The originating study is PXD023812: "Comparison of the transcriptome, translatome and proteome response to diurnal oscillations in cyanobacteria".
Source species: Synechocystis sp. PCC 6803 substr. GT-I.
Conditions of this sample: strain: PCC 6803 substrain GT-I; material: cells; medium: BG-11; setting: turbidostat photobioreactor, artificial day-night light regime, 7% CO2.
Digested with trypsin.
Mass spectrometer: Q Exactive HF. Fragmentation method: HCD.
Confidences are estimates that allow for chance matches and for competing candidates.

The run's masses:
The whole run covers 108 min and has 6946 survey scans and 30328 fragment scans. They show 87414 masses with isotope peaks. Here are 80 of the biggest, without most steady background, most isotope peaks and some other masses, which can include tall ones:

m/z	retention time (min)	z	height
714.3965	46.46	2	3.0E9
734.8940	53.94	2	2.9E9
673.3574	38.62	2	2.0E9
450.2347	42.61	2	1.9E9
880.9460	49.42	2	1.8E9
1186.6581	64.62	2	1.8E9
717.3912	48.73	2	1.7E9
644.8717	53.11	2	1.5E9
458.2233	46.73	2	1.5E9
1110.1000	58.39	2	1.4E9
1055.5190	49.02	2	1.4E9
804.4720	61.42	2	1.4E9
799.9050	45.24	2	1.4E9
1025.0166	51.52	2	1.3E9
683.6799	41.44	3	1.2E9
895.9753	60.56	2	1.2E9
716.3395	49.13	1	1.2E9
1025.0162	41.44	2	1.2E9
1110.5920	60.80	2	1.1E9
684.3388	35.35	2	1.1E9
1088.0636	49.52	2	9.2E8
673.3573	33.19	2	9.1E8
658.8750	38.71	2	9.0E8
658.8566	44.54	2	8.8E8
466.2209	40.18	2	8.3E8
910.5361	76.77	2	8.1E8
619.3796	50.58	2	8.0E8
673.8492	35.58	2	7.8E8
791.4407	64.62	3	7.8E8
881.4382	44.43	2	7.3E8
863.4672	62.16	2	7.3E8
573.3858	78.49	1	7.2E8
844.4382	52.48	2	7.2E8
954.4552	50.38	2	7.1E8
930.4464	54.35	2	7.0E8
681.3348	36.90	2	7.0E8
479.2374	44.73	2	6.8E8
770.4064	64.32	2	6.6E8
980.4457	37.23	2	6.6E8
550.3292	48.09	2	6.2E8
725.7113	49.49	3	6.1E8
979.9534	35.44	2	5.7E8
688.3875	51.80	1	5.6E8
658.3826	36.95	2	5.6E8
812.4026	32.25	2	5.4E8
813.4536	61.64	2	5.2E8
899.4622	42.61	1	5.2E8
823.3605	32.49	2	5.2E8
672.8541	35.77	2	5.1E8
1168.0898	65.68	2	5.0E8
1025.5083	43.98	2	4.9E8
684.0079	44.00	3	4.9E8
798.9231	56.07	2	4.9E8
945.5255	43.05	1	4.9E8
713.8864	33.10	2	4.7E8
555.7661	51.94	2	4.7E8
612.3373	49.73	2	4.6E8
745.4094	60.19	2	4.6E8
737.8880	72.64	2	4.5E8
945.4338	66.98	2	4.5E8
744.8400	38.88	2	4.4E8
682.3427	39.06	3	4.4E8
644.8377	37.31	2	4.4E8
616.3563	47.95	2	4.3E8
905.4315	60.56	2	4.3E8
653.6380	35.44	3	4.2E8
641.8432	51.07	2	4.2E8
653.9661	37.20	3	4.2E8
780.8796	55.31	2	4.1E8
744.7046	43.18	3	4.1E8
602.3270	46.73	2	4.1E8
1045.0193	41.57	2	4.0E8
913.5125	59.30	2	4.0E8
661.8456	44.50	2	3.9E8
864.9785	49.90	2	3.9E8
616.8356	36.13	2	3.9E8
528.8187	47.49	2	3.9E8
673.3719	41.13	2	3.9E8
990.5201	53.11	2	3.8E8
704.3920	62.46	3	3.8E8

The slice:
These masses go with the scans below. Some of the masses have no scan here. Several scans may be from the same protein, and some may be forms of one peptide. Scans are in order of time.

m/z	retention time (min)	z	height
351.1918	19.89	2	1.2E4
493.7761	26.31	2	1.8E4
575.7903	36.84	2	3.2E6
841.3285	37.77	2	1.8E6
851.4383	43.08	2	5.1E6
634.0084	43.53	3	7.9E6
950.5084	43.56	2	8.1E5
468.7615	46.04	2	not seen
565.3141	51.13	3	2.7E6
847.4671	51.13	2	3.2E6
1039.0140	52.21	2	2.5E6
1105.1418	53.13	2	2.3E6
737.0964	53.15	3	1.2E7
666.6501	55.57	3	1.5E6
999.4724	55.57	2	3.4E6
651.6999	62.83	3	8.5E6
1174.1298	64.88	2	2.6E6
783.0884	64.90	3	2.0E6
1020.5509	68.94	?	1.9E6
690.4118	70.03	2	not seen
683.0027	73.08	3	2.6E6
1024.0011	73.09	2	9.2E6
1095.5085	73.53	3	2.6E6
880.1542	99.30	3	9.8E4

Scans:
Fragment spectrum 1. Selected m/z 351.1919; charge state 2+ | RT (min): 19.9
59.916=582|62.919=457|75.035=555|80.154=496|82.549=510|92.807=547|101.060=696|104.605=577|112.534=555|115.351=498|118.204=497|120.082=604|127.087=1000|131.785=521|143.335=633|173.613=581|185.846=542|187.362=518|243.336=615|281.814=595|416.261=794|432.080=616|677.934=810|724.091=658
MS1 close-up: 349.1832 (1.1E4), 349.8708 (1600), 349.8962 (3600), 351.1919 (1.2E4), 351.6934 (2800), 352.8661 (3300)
Possible sequences:
1. GPMAAVR, probability 50%
Protein: Polyribonucleotide nucleotidyltransferase (pnp, P72659), if the peptide is right
What each peak is: 127.087 = a2, 416.261 = y4

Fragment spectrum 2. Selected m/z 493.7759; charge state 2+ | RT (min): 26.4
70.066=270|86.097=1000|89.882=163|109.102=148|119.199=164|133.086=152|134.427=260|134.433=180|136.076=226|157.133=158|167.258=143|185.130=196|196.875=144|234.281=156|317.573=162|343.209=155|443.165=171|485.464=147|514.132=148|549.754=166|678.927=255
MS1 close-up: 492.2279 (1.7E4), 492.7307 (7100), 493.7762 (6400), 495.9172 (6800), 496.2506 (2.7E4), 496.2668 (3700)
Possible sequences: no peptide assigned

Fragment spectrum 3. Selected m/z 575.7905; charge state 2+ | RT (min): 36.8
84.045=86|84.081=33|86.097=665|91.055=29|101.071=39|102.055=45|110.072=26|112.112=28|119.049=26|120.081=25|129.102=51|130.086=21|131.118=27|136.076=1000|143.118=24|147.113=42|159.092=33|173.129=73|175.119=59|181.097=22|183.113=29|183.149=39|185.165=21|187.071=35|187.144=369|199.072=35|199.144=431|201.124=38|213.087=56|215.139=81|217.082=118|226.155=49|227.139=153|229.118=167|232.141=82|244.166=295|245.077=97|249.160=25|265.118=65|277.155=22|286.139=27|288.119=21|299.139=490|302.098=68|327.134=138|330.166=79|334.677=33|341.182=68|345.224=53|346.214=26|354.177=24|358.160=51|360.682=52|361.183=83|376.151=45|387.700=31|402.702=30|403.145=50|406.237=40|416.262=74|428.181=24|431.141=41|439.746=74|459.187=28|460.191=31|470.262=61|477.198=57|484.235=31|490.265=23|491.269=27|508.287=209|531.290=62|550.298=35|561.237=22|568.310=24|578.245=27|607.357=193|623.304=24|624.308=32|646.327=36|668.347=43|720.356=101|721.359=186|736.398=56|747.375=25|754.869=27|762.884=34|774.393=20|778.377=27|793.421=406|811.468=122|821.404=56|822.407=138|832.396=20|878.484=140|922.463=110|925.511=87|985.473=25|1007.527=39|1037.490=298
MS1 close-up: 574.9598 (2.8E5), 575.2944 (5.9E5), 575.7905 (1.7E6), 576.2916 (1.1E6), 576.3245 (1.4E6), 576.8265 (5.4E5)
Possible sequences:
1. LN[Deamidated]EGEVYLGR, probability 99%
Protein: Polyribonucleotide nucleotidyltransferase (pnp, P72659)
What each peak is: 84.045 = imm E-H2O, 86.097 = imm L/I, 102.055 = imm E, 136.076 = imm Y, 175.119 = y1, 201.124 = a2, 229.118 = b2, 232.141 = y2, 286.139 = int GEV, 302.098 = int N[Deamidated]EG, 330.166 = a3, 345.224 = y3, 358.160 = b3, 431.141 = int N[Deamidated]EGE, 508.287 = y4, 607.357 = y5, 736.398 = y6, 793.421 = y7, 922.463 = y8, 1037.490 = y9

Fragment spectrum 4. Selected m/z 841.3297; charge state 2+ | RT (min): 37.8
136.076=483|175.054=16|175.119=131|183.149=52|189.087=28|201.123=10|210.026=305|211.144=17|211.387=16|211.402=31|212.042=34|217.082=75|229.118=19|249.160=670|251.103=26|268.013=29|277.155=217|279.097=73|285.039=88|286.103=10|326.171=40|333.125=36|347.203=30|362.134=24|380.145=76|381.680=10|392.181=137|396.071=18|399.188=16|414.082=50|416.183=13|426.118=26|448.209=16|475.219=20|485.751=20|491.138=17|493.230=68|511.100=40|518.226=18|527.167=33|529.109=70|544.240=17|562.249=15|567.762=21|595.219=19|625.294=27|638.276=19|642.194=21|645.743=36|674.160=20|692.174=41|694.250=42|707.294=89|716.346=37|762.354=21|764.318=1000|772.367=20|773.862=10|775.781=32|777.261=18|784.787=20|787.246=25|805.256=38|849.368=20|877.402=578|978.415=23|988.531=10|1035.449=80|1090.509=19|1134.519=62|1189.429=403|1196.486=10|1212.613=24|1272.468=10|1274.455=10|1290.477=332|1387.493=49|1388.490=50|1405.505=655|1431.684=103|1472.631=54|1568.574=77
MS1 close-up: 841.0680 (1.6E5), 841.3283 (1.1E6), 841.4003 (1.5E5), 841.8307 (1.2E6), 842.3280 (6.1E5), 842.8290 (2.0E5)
Possible sequences: no confident match

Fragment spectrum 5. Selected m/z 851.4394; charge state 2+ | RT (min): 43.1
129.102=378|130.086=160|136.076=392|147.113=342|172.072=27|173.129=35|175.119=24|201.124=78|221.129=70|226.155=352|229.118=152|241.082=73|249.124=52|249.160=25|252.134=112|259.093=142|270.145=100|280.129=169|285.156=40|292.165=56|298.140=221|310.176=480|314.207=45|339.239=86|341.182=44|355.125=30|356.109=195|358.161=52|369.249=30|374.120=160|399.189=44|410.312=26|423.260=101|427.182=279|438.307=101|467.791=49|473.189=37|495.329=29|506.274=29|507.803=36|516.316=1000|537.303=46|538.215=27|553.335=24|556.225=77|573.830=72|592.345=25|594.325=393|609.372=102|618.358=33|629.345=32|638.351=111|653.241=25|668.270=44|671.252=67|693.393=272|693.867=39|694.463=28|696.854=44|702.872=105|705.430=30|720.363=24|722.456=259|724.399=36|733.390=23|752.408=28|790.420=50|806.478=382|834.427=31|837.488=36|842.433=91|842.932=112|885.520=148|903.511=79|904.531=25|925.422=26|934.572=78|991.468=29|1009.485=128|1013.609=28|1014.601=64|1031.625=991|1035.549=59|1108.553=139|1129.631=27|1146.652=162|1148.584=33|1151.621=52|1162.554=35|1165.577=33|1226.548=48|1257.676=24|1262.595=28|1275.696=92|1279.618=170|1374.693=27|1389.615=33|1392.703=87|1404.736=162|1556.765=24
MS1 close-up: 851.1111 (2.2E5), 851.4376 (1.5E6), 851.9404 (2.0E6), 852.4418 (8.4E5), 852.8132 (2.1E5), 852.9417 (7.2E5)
Possible sequences:
1. [Gln->pyro-Glu]-QSVEEDPKLVGNLYK, probability 99%
Protein: Polyribonucleotide nucleotidyltransferase (pnp, P72659)
What each peak is: 129.102 = y1-H2O, 130.086 = y1-NH3, 136.076 = imm Y, 147.113 = y1, 172.072 = int GN, 201.124 = int VE-CO, 226.155 = int PK, 229.118 = int VE, 241.082 = int EE-H2O, 259.093 = int EE, 270.145 = a3, 280.129 = b3-H2O, 285.156 = int GNL, 292.165 = y2-H2O, 298.140 = b3, 310.176 = y2, 339.239 = int PKL, 341.182 = int DPK, 356.109 = int EED-H2O, 358.161 = int VEE, 374.120 = int EED, 399.189 = a4, 423.260 = y3, 427.182 = b4, 438.307 = int PKLV, 467.791 = y8(2+), 473.189 = int VEED, 495.329 = int PKLVG, 507.803 = y9-NH3(2+), 516.316 = y9(2+), 537.303 = y4, 538.215 = b5-H2O, 556.225 = b5, 573.830 = y10(2+), 594.325 = y5, 609.372 = int PKLVGN, 629.345 = y11-H2O(2+), 638.351 = y11(2+), 653.241 = b6-H2O, 671.252 = b6, 693.393 = y6, 693.867 = y12-H2O(2+), 696.854 = b13(2+), 702.872 = y12(2+), 752.408 = y13(2+), 806.478 = y7, 842.433 = prec-H2O(2+), 842.932 = prec-NH3(2+), 934.572 = y8, 991.468 = b9-H2O, 1009.485 = b9, 1014.601 = y9-NH3, 1031.625 = y9, 1108.553 = b10, 1129.631 = y10-NH3, 1146.652 = y10, 1165.577 = b11, 1257.676 = y11-H2O, 1262.595 = b12-NH3, 1275.696 = y11, 1279.618 = b12, 1374.693 = b13-H2O, 1392.703 = b13, 1404.736 = y12

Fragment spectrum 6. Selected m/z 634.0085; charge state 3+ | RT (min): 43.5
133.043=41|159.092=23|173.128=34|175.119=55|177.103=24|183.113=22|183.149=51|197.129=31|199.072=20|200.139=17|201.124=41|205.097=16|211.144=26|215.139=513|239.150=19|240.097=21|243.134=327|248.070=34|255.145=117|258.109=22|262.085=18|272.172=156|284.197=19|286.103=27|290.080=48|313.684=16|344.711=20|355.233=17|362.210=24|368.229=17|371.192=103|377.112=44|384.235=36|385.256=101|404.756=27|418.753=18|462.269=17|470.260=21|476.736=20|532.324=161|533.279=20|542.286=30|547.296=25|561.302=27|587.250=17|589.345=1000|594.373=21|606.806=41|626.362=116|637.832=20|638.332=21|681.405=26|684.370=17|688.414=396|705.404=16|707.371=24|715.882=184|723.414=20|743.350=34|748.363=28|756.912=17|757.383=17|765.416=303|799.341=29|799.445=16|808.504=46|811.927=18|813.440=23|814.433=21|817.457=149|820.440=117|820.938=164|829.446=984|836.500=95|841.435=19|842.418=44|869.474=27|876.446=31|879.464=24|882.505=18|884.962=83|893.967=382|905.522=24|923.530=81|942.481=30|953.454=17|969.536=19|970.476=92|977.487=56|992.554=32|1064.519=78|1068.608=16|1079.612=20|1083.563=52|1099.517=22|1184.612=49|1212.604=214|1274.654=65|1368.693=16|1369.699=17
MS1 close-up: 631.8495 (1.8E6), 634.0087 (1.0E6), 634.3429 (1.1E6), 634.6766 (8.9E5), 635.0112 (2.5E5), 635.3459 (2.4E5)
Possible sequences:
1. LEQVRPISC[Carbamidomethyl]EVGFLPR, probability 99%
Protein: Polyribonucleotide nucleotidyltransferase (pnp, P72659)
What each peak is: 133.043 = imm C(cam), 173.128 = int IS-CO, 175.119 = y1, 177.103 = int GF-CO, 183.113 = int IS-H2O, 183.149 = int PI-CO, 201.124 = int IS, 205.097 = int GF, 211.144 = int PI, 215.139 = a2, 240.097 = int EQ-H2O, 243.134 = b2, 248.070 = int SC[Carbamidomethyl], 255.145 = y2-NH3, 258.109 = int EQ, 262.085 = int C[Carbamidomethyl]E-CO, 272.172 = y2, 290.080 = int C[Carbamidomethyl]E, 313.684 = b5(2+), 344.711 = y6(2+), 362.210 = b6(2+), 368.229 = y3-NH3, 371.192 = b3, 377.112 = int SC[Carbamidomethyl]E, 384.235 = int QVR, 385.256 = y3, 418.753 = b7(2+), 462.269 = b8(2+), 470.260 = b4, 532.324 = y4, 533.279 = b9-H2O(2+), 542.286 = b9(2+), 587.250 = int PISC[Carbamidomethyl]E, 589.345 = y5, 606.806 = b10(2+), 626.362 = b5, 637.832 = y11(2+), 638.332 = y11(2+) isotope, 688.414 = y6, 705.404 = b6-H2O, 707.371 = y12-NH3(2+), 715.882 = y12(2+), 723.414 = b6, 765.416 = y13(2+), 799.445 = y7-H2O, 808.504 = a7, 817.457 = y7, 820.440 = y14-H2O(2+), 820.938 = y14-NH3(2+), 829.446 = y14(2+), 836.500 = b7, 884.962 = y15-H2O(2+), 893.967 = y15(2+), 905.522 = b8-H2O, 923.530 = b8, 977.487 = y8, 1064.519 = y9, 1083.563 = b9, 1184.612 = a10, 1212.604 = b10, 1274.654 = y11, 1368.693 = b12, 1369.699 = b12 isotope

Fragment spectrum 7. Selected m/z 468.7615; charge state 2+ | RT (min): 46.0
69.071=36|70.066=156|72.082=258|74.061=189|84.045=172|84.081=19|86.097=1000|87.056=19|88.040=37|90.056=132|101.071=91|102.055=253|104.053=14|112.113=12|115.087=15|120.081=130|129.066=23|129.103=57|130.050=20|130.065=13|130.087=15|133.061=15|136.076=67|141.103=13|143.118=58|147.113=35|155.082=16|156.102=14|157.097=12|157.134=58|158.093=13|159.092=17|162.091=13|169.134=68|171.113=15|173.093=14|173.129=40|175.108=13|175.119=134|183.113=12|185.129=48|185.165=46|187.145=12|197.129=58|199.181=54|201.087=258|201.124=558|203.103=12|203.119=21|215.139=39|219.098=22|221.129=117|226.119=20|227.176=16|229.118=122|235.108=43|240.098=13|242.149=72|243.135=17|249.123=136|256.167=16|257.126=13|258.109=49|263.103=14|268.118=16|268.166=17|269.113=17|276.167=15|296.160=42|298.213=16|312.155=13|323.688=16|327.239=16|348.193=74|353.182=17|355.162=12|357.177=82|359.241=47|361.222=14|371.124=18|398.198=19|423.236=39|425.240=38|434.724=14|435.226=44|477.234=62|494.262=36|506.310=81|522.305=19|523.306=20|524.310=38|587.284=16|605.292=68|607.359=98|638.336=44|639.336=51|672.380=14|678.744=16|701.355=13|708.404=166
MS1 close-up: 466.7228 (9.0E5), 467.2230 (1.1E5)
Possible sequences:
1. DITTFIAR, probability 98%
Protein: Slr0114 protein (slr0114, Q55889)
What each peak is: 74.061 = imm T, 86.097 = imm L/I, 88.040 = a1, 120.081 = imm F, 158.093 = y1-NH3, 175.119 = y1, 201.124 = a2, 229.118 = b2, 312.155 = b3-H2O, 359.241 = y3, 506.310 = y4, 607.359 = y5, 708.404 = y6

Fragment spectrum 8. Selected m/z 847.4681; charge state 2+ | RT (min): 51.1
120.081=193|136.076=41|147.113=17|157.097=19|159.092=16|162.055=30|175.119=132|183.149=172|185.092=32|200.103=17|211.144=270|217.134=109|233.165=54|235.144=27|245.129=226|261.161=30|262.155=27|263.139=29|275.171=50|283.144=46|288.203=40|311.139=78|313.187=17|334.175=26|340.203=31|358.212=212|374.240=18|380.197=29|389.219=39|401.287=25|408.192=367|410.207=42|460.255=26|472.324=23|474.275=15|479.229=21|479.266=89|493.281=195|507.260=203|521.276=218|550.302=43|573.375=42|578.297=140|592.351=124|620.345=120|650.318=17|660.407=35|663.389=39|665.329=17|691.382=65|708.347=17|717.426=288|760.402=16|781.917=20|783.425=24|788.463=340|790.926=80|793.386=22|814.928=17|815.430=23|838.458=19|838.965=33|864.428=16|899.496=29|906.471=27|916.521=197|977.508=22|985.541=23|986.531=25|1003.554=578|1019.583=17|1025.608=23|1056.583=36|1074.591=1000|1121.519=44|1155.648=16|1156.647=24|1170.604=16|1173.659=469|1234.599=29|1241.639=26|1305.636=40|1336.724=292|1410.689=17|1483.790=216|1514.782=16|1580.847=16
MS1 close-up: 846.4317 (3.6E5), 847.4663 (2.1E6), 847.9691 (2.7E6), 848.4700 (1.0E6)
Possible sequences:
1. LPFYVASQAGSTALIR, probability 99%
Protein: Slr0929 protein (slr0929, Q55501)
What each peak is: 120.081 = imm F, 136.076 = imm Y, 175.119 = y1, 183.149 = a2, 200.103 = int QA, 211.144 = b2, 217.134 = int PF-CO, 235.144 = int YV-CO, 245.129 = int PF, 263.139 = int YV, 283.144 = int FY-CO, 288.203 = y2, 311.139 = int FY, 334.175 = int YVA, 340.203 = b3-H2O, 358.212 = b3, 401.287 = y3, 408.192 = int PFY, 410.207 = int FYV, 472.324 = y4, 493.281 = a4, 507.260 = int PFYV, 521.276 = b4, 573.375 = y5, 578.297 = int PFYVA, 592.351 = a5, 620.345 = b5, 660.407 = y6, 663.389 = a6, 665.329 = int PFYVAS, 691.382 = b6, 717.426 = y7, 760.402 = b7-H2O, 781.917 = y15-H2O(2+), 788.463 = y8, 790.926 = y15(2+), 838.458 = prec-H2O(2+), 838.965 = prec-H2O(2+) isotope, 899.496 = y9-NH3, 906.471 = b8, 916.521 = y9, 977.508 = b9, 985.541 = y10-H2O, 986.531 = y10-NH3, 1003.554 = y10, 1056.583 = y11-H2O, 1074.591 = y11, 1155.648 = y12-H2O, 1173.659 = y12, 1336.724 = y13, 1483.790 = y14, 1580.847 = y15
Likely also present: FLQALDDQLM[Oxidation]EVGAK/2 at m/z 847.43, with 147.113 = y1, 261.161 = b2, 275.171 = y3, 374.240 = y4, 389.219 = b3, 460.255 = b4, 650.318 = y6, 1121.519 = y10, 1234.599 = y11, 1305.636 = y12

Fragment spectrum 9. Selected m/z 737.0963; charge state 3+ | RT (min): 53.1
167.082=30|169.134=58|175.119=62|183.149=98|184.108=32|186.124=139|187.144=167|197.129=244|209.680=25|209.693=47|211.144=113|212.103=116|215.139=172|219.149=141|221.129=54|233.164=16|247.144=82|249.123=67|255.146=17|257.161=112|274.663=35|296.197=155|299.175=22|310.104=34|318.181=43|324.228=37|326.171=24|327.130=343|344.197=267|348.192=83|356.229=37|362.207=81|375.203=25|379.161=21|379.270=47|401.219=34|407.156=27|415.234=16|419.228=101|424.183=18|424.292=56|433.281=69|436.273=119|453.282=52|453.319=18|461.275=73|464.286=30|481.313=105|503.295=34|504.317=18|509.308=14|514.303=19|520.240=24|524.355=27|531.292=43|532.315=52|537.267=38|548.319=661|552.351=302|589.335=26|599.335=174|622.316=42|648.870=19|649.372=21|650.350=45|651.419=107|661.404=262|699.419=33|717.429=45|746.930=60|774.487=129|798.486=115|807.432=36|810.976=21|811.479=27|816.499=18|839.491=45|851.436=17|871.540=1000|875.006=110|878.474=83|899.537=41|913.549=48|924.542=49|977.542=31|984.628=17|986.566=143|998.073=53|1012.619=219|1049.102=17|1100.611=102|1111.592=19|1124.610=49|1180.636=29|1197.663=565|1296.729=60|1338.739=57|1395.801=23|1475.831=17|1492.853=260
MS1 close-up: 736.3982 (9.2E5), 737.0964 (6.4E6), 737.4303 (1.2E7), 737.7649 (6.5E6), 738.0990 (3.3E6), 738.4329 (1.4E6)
Possible sequences:
1. ITFVAGKPVVPNDPIIPYIR, probability 99%
Protein: Isocitrate dehydrogenase [NADP] (icd, P80046)
What each peak is: 175.119 = y1, 183.149 = int PI-CO, 184.108 = int PN-CO, 186.124 = int GK, 187.144 = a2, 197.129 = b2-H2O, 211.144 = int PI, 212.103 = int PN, 215.139 = b2, 219.149 = int FV-CO, 221.129 = int TF-CO, 247.144 = int FV, 249.123 = int TF, 257.161 = int AGK, 274.663 = y4(2+), 296.197 = int PVV, 318.181 = int FVA, 324.228 = int PII, 326.171 = int DPI, 327.130 = int PND, 344.197 = b3-H2O, 348.192 = int TFV, 356.229 = int VAGK, 362.207 = b3, 375.203 = int FVAG, 419.228 = int TFVA, 424.183 = int PNDP, 424.292 = int KPVV, 433.281 = a4, 436.273 = y7(2+), 461.275 = b4, 504.317 = a5, 514.303 = b5-H2O, 531.292 = y4-NH3, 532.315 = b5, 537.267 = int PNDPI, 548.319 = y4, 589.335 = b6, 599.335 = y10(2+), 622.316 = int PVVPND, 648.870 = y11(2+), 649.372 = y11(2+) isotope, 650.350 = int PNDPII, 661.404 = y5, 699.419 = b7-H2O, 717.429 = b7, 746.930 = y13(2+), 774.487 = y6, 810.976 = y14(2+), 811.479 = y14(2+) isotope, 839.491 = y15(2+), 871.540 = y7, 875.006 = y16(2+), 913.549 = b9, 924.542 = y17(2+), 984.628 = a10, 986.566 = y8, 998.073 = y18(2+), 1012.619 = b10, 1100.611 = y9, 1180.636 = y10-NH3, 1197.663 = y10, 1296.729 = y11, 1338.739 = b13, 1395.801 = y12, 1475.831 = y13-NH3, 1492.853 = y13

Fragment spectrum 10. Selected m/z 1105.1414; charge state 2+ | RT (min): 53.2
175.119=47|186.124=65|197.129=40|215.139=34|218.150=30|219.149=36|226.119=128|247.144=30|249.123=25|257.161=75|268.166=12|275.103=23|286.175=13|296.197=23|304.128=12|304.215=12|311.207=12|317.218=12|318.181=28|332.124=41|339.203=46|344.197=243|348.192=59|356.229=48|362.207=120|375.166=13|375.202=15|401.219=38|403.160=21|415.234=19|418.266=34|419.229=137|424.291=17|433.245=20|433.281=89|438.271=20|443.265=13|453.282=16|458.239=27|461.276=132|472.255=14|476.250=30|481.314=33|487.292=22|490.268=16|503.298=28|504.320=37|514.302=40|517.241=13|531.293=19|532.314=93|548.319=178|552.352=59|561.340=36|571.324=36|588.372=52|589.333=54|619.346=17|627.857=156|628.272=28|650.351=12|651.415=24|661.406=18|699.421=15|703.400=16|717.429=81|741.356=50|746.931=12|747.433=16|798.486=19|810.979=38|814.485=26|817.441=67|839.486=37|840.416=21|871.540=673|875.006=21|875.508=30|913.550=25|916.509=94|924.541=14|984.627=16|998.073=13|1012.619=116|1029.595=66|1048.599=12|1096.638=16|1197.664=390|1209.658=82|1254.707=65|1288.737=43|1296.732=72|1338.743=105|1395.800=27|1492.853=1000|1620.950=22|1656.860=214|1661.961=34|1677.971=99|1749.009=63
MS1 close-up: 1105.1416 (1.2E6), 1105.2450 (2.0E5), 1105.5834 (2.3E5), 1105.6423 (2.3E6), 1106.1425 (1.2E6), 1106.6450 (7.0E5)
Same neutral mass as scan 9, at another charge and at about the same time. Shared peaks include scan 9's y12, y13, y13(2+), y14(2+), y15(2+), y16(2+), y17(2+) and y18(2+).
Possible sequences:
1. ITFVAGKPVVPNDPIIPYIR, probability 99%
Protein: Isocitrate dehydrogenase [NADP] (icd, P80046)
What each peak is: 175.119 = y1, 186.124 = int GK, 197.129 = b2-H2O, 215.139 = b2, 219.149 = int FV-CO, 247.144 = int FV, 249.123 = int TF, 257.161 = int AGK, 296.197 = int PVV, 318.181 = int FVA, 344.197 = b3-H2O, 348.192 = int TFV, 356.229 = int VAGK, 362.207 = b3, 375.202 = int FVAG, 419.229 = int TFVA, 424.291 = int KPVV, 433.281 = a4, 443.265 = b4-H2O, 461.276 = b4, 487.292 = int IIPY, 504.320 = a5, 514.302 = b5-H2O, 531.293 = y4-NH3, 532.314 = b5, 548.319 = y4, 561.340 = a6, 571.324 = b6-H2O, 589.333 = b6, 650.351 = int PNDPII, 661.406 = y5, 699.421 = b7-H2O, 717.429 = b7, 746.931 = y13(2+), 747.433 = y13(2+) isotope, 810.979 = y14(2+), 814.485 = b8, 839.486 = y15(2+), 871.540 = y7, 875.006 = y16(2+), 875.508 = y16(2+) isotope, 913.550 = b9, 924.541 = y17(2+), 984.627 = a10, 998.073 = y18(2+), 1012.619 = b10, 1048.599 = y19(2+), 1197.664 = y10, 1296.732 = y11, 1338.743 = b13, 1395.800 = y12, 1492.853 = y13, 1620.950 = y14, 1661.961 = b16, 1677.971 = y15, 1749.009 = y16

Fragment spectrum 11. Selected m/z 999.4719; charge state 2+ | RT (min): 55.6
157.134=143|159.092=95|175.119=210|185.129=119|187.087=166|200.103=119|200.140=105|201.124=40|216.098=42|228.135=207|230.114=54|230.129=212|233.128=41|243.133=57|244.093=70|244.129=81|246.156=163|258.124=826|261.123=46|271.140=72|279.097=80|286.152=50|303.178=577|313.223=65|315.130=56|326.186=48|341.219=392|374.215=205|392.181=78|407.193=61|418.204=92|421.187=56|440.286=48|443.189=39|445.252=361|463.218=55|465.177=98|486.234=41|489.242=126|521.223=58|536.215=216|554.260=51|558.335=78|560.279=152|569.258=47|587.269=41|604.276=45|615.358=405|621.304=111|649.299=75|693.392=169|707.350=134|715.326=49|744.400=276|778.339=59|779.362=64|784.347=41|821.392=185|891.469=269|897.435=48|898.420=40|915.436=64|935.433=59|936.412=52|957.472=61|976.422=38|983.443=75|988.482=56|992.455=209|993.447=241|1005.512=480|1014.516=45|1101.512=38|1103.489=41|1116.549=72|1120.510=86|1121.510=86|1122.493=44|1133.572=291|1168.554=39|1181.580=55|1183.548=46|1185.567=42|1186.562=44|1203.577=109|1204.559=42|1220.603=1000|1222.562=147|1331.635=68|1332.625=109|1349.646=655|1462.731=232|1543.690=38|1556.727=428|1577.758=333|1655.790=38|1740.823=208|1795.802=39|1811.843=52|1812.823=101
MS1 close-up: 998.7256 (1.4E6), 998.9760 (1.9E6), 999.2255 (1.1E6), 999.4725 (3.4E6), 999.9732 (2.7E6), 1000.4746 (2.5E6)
Possible sequences:
1. AWYDLESQNFEGLAQAR, probability 99%
Protein: Serine esterase (sll1284, P73192)
What each peak is: 157.134 = int LA-CO, 159.092 = imm W, 175.119 = y1, 185.129 = int LA, 200.103 = int AQ, 216.098 = int SQ, 230.129 = a2, 243.133 = int LE, 246.156 = y2, 258.124 = b2, 271.140 = int AQA, 279.097 = int YD, 374.215 = y3, 392.181 = int YDL, 421.187 = b3, 445.252 = y4, 465.177 = int WYD, 521.223 = int YDLE, 536.215 = b4, 558.335 = y5, 615.358 = y6, 621.304 = a5, 649.299 = b5, 744.400 = y7, 778.339 = b6, 891.469 = y8, 988.482 = y9-NH3, 1005.512 = y9, 1116.549 = y10-NH3, 1133.572 = y10, 1203.577 = y11-NH3, 1220.603 = y11, 1331.635 = y12-H2O, 1332.625 = y12-NH3, 1349.646 = y12, 1462.731 = y13, 1577.758 = y14, 1740.823 = y15

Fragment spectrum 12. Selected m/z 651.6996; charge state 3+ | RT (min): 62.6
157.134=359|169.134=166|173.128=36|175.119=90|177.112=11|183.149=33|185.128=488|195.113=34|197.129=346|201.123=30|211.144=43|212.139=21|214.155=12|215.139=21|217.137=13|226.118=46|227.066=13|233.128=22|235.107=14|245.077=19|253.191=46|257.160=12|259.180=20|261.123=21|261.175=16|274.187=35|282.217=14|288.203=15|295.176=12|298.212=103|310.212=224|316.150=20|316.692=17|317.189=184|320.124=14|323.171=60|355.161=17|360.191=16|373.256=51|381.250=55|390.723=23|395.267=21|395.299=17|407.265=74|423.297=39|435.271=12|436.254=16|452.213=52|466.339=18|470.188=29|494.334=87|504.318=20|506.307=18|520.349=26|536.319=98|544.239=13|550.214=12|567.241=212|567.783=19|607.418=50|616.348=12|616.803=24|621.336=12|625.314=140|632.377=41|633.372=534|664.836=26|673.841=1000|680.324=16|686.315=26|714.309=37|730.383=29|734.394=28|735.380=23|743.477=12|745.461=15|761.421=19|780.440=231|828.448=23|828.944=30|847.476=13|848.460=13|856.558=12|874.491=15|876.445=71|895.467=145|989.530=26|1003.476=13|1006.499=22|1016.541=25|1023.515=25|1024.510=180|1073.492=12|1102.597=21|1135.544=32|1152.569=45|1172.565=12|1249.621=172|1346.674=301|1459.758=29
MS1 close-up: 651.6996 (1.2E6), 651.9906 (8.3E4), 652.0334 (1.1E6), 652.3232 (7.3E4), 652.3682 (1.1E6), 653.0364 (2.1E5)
Possible sequences:
1. AIIPVLPPQEDFPYVVR, probability 99%
Protein: Polyribonucleotide nucleotidyltransferase (pnp, P72659)
What each peak is: 157.134 = a2, 169.134 = int PV-CO, 175.119 = y1, 183.149 = int IP-CO, 185.128 = b2, 195.113 = int PP, 197.129 = int PV, 211.144 = int IP, 226.118 = int PQ, 227.066 = int ED-H2O, 233.128 = int PY-CO, 245.077 = int ED, 257.160 = y2-NH3, 261.123 = int PY, 274.187 = y2, 298.212 = b3, 310.212 = int IPV, 317.189 = y5(2+), 323.171 = int PPQ, 355.161 = int PQE, 360.191 = int PYV, 373.256 = y3, 390.723 = y6(2+), 395.267 = b4, 407.265 = int PVLP, 423.297 = int IIPV, 436.254 = int LPPQ, 452.213 = int PPQE, 466.339 = a5, 470.188 = int PQED, 494.334 = b5, 504.318 = int PVLPP, 536.319 = y4, 567.241 = int PPQED, 567.783 = y9-H2O(2+), 607.418 = b6, 616.348 = y5-NH3, 616.803 = y10-NH3(2+), 625.314 = y10(2+), 632.377 = int PVLPPQ, 633.372 = y5, 664.836 = y11-H2O(2+), 673.841 = y11(2+), 714.309 = int PPQEDF, 730.383 = y12(2+), 780.440 = y6, 828.448 = y14(2+), 828.944 = y14(2+) isotope, 895.467 = y7, 1006.499 = y8-H2O, 1024.510 = y8, 1135.544 = y9-NH3, 1152.569 = y9, 1249.621 = y10, 1346.674 = y11, 1459.758 = y12

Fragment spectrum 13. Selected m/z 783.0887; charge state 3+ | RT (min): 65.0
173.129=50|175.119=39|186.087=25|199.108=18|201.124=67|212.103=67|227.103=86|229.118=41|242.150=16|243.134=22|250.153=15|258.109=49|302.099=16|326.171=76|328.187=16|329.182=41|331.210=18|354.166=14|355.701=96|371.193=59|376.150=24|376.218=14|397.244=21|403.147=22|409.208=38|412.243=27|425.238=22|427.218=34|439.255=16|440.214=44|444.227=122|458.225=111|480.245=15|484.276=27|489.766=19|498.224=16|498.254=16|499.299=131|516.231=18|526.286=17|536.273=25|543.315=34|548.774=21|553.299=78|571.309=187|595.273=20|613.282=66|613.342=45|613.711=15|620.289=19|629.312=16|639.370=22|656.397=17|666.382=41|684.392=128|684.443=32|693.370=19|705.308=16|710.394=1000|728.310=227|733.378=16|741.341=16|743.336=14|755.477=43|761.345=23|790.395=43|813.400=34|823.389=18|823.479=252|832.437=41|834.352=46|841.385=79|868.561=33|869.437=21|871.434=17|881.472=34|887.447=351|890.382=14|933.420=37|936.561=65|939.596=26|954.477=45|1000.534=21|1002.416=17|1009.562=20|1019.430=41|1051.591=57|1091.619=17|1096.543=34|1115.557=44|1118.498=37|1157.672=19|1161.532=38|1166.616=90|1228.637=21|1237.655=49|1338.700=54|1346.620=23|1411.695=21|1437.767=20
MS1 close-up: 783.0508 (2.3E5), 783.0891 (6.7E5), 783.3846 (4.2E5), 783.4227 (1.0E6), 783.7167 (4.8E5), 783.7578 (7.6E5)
Possible sequences:
1. SLQELIPEVTADDILPNPAGVR, probability 99%
Protein: Sll1495 protein (sll1495, P74590)
What each peak is: 173.129 = a2, 175.119 = y1, 199.108 = int PE-CO, 201.124 = b2, 212.103 = int PN, 227.103 = int PE, 229.118 = int EV, 242.150 = int LQ, 243.134 = int EL, 250.153 = y5(2+), 258.109 = int QE, 302.099 = int ADD, 326.171 = int PEV, 329.182 = b3, 331.210 = y3, 355.701 = y7(2+), 371.193 = int LQE, 403.147 = int TADD, 412.243 = y8(2+), 427.218 = int PEVT, 439.255 = int IPEV, 440.214 = b4-H2O, 458.225 = b4, 484.276 = int LQEL, 498.254 = int PEVTA, 499.299 = y5, 543.315 = a5, 553.299 = b5-H2O, 571.309 = b5, 613.282 = int PEVTAD, 613.342 = y6, 656.397 = a6, 666.382 = b6-H2O, 684.392 = b6, 693.370 = y7-NH3, 710.394 = y7, 823.479 = y8, 832.437 = y16(2+), 936.561 = y9, 1009.562 = b9, 1051.591 = y10, 1166.616 = y11, 1237.655 = y12, 1338.700 = y13, 1411.695 = b13, 1437.767 = y14

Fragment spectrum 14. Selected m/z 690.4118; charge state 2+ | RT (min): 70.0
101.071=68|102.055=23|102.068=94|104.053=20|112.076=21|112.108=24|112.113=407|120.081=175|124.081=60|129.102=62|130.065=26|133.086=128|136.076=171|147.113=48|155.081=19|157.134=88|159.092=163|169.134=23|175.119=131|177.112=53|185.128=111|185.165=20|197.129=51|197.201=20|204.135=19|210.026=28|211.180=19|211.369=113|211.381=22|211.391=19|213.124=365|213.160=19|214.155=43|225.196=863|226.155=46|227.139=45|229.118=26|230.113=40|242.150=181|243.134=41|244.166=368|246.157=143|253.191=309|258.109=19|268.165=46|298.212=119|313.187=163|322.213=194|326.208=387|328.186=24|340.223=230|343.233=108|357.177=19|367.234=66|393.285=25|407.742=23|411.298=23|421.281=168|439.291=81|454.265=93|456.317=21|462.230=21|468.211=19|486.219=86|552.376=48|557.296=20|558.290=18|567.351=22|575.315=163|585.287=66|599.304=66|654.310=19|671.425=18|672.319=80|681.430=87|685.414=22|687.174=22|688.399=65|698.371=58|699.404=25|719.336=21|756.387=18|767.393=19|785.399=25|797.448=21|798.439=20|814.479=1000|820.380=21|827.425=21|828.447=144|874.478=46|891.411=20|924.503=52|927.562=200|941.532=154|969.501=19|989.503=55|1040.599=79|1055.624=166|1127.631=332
Possible sequences:
1. [Delta:H(2)C(2)]-LLSVIEQDIVPK, probability 85%
Protein: Slr1161 protein (slr1161, P74236)
What each peak is: 101.071 = imm Q, 102.055 = imm E, 112.113 = a1, 129.102 = y1-H2O, 147.113 = y1, 169.134 = int VP-CO, 185.165 = int VI-CO, 197.129 = int VP, 213.160 = int VI, 225.196 = a2, 226.155 = y2-H2O, 227.139 = y2-NH3, 229.118 = int DI, 230.113 = int EQ-CO, 243.134 = int IE, 244.166 = y2, 253.191 = b2, 258.109 = int EQ, 322.213 = b3-H2O, 326.208 = y3-NH3, 328.186 = int DIV, 340.223 = b3, 343.233 = y3, 357.177 = int QDI, 411.298 = a4, 421.281 = b4-H2O, 439.291 = b4, 456.317 = y4, 486.219 = int IEQD, 552.376 = b5, 699.404 = y6, 828.447 = y7, 924.503 = b8, 941.532 = y8, 1040.599 = y9, 1127.631 = y10

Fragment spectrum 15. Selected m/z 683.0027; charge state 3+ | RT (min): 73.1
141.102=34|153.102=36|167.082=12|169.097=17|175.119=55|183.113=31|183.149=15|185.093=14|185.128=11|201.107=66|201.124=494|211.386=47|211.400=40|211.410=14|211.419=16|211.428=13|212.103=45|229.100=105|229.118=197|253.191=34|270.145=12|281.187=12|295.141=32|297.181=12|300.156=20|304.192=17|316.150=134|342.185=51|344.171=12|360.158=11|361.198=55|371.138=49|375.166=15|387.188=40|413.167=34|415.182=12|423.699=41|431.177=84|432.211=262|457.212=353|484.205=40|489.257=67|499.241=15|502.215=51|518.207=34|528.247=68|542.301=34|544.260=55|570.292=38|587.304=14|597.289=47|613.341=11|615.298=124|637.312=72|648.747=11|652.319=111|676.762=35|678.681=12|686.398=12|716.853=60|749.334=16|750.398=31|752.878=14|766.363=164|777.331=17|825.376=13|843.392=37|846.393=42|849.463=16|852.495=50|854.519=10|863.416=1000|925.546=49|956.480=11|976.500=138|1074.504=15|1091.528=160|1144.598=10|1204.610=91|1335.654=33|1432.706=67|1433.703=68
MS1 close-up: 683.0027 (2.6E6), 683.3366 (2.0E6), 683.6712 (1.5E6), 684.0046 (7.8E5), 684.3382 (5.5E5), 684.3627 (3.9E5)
Possible sequences:
1. DLSDLAPMLDLPNYQWR, probability 99%
Protein: Serine esterase (sll1284, P73192)
What each peak is: 141.102 = int AP-CO, 169.097 = int AP, 175.119 = y1, 185.128 = int LA, 201.107 = int PM-CO, 201.124 = a2, 212.103 = int PN, 229.100 = int PM, 229.118 = b2, 300.156 = int DLA, 316.150 = b3, 342.185 = int PML, 344.171 = y2-NH3, 360.158 = int MLD, 361.198 = y2, 375.166 = int PNY, 387.188 = int SDLA, 413.167 = b4-H2O, 423.699 = y6-NH3(2+), 431.177 = b4, 432.211 = y6(2+), 457.212 = int PMLD, 489.257 = y3, 544.260 = b5, 570.292 = int PMLDL, 587.304 = a6, 597.289 = b6-H2O, 615.298 = b6, 652.319 = y4, 716.853 = y11(2+), 749.334 = y5-NH3, 766.363 = y5, 825.376 = b8-H2O, 843.392 = b8, 846.393 = y6-NH3, 863.416 = y6, 956.480 = b9, 976.500 = y7, 1074.504 = y8-NH3, 1091.528 = y8, 1204.610 = y9, 1335.654 = y10, 1432.706 = y11, 1433.703 = y11 isotope

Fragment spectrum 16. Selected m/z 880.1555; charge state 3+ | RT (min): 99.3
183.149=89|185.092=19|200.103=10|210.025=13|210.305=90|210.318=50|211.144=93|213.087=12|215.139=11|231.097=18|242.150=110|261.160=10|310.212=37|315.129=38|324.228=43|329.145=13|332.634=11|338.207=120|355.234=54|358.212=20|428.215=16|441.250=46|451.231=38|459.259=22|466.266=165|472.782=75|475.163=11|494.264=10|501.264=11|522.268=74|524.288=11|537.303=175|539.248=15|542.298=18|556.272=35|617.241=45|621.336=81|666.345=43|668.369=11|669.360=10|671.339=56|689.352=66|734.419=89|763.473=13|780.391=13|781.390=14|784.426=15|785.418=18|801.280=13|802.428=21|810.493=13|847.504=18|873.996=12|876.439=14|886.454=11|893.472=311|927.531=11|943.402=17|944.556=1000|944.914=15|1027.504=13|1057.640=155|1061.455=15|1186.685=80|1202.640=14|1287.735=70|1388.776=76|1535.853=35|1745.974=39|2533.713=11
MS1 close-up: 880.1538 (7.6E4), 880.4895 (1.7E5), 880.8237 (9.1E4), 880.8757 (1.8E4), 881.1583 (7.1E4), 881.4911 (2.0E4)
Possible sequences:
1. [Gln->pyro-Glu]-QLLQAENLPLFTTEIPLLVAFER, probability 99%
Protein: Slr0929 protein (slr0929, Q55501)
What each peak is: 183.149 = int LP-CO, 200.103 = int QA, 211.144 = int LP, 213.087 = int TE-H2O, 231.097 = int TE, 242.150 = int LQ, 261.160 = int LF, 310.212 = a3, 315.129 = int AEN, 324.228 = int LPL, 329.145 = int QAE, 338.207 = b3, 355.234 = int LLQ, 358.212 = int PLF, 428.215 = int AENL, 451.231 = y3, 459.259 = int PLFT, 466.266 = b4, 472.782 = y8(2+), 522.268 = y4, 537.303 = b5, 621.336 = y5, 666.345 = b6, 689.352 = int PLFTTE, 734.419 = y6, 780.391 = b7, 847.504 = y7, 876.439 = b8-NH3, 893.472 = b8, 927.531 = y8-NH3, 944.556 = y8, 1057.640 = y9, 1186.685 = y10, 1287.735 = y11, 1388.776 = y12, 1535.853 = y13, 1745.974 = y15

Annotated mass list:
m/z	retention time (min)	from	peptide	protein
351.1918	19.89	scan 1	GPMAAVR (only a guess)	pnp, if the peptide is right
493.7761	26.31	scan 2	unlabelled	-
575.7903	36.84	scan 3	LN[Deamidated]EGEVYLGR	pnp
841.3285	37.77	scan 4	unlabelled	-
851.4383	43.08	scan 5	[Gln->pyro-Glu]-QSVEEDPKLVGNLYK	pnp
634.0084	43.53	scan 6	LEQVRPISC[Carbamidomethyl]EVGFLPR	pnp
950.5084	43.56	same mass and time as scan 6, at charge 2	LEQVRPISC[Carbamidomethyl]EVGFLPR	pnp
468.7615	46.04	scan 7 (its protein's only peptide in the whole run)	DITTFIAR	Slr0114 protein (Q55889) (rests on one peptide)
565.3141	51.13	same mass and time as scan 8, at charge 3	LPFYVASQAGSTALIR	Slr0929 protein (Q55501)
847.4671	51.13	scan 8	LPFYVASQAGSTALIR	Slr0929 protein (Q55501)
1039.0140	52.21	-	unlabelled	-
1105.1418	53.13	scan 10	ITFVAGKPVVPNDPIIPYIR	icd
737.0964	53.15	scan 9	ITFVAGKPVVPNDPIIPYIR	icd
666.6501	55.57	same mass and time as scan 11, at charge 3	AWYDLESQNFEGLAQAR	Serine esterase (P73192)
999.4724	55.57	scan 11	AWYDLESQNFEGLAQAR	Serine esterase (P73192)
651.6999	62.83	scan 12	AIIPVLPPQEDFPYVVR	pnp
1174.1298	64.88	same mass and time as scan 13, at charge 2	SLQELIPEVTADDILPNPAGVR	Sll1495 protein (P74590)
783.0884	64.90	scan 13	SLQELIPEVTADDILPNPAGVR	Sll1495 protein (P74590)
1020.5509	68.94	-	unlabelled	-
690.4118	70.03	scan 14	[Delta:H(2)C(2)]-LLSVIEQDIVPK	Slr1161 protein (P74236)
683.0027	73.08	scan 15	DLSDLAPMLDLPNYQWR	Serine esterase (P73192)
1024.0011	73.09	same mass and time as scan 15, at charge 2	DLSDLAPMLDLPNYQWR	Serine esterase (P73192)
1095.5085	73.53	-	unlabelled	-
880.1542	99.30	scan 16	[Gln->pyro-Glu]-QLLQAENLPLFTTEIPLLVAFER	Slr0929 protein (Q55501)

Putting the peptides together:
- Scans 3, 5, 6 and 12: 4 peptides of Polyribonucleotide nucleotidyltransferase (pnp, P72659). These scans cover residues 293-307, 330-345, 421-437 and 630-639 of its 718 residues. Scan 1 may belong here too.
- Scans 8 and 16: 2 peptides of Slr0929 protein (slr0929, Q55501). These scans cover residues 51-66 and 141-163 of its 195 residues.
- Scans 11 and 15: 2 peptides of Serine esterase (sll1284, P73192). These scans cover residues 36-52 and 68-84 of its 204 residues.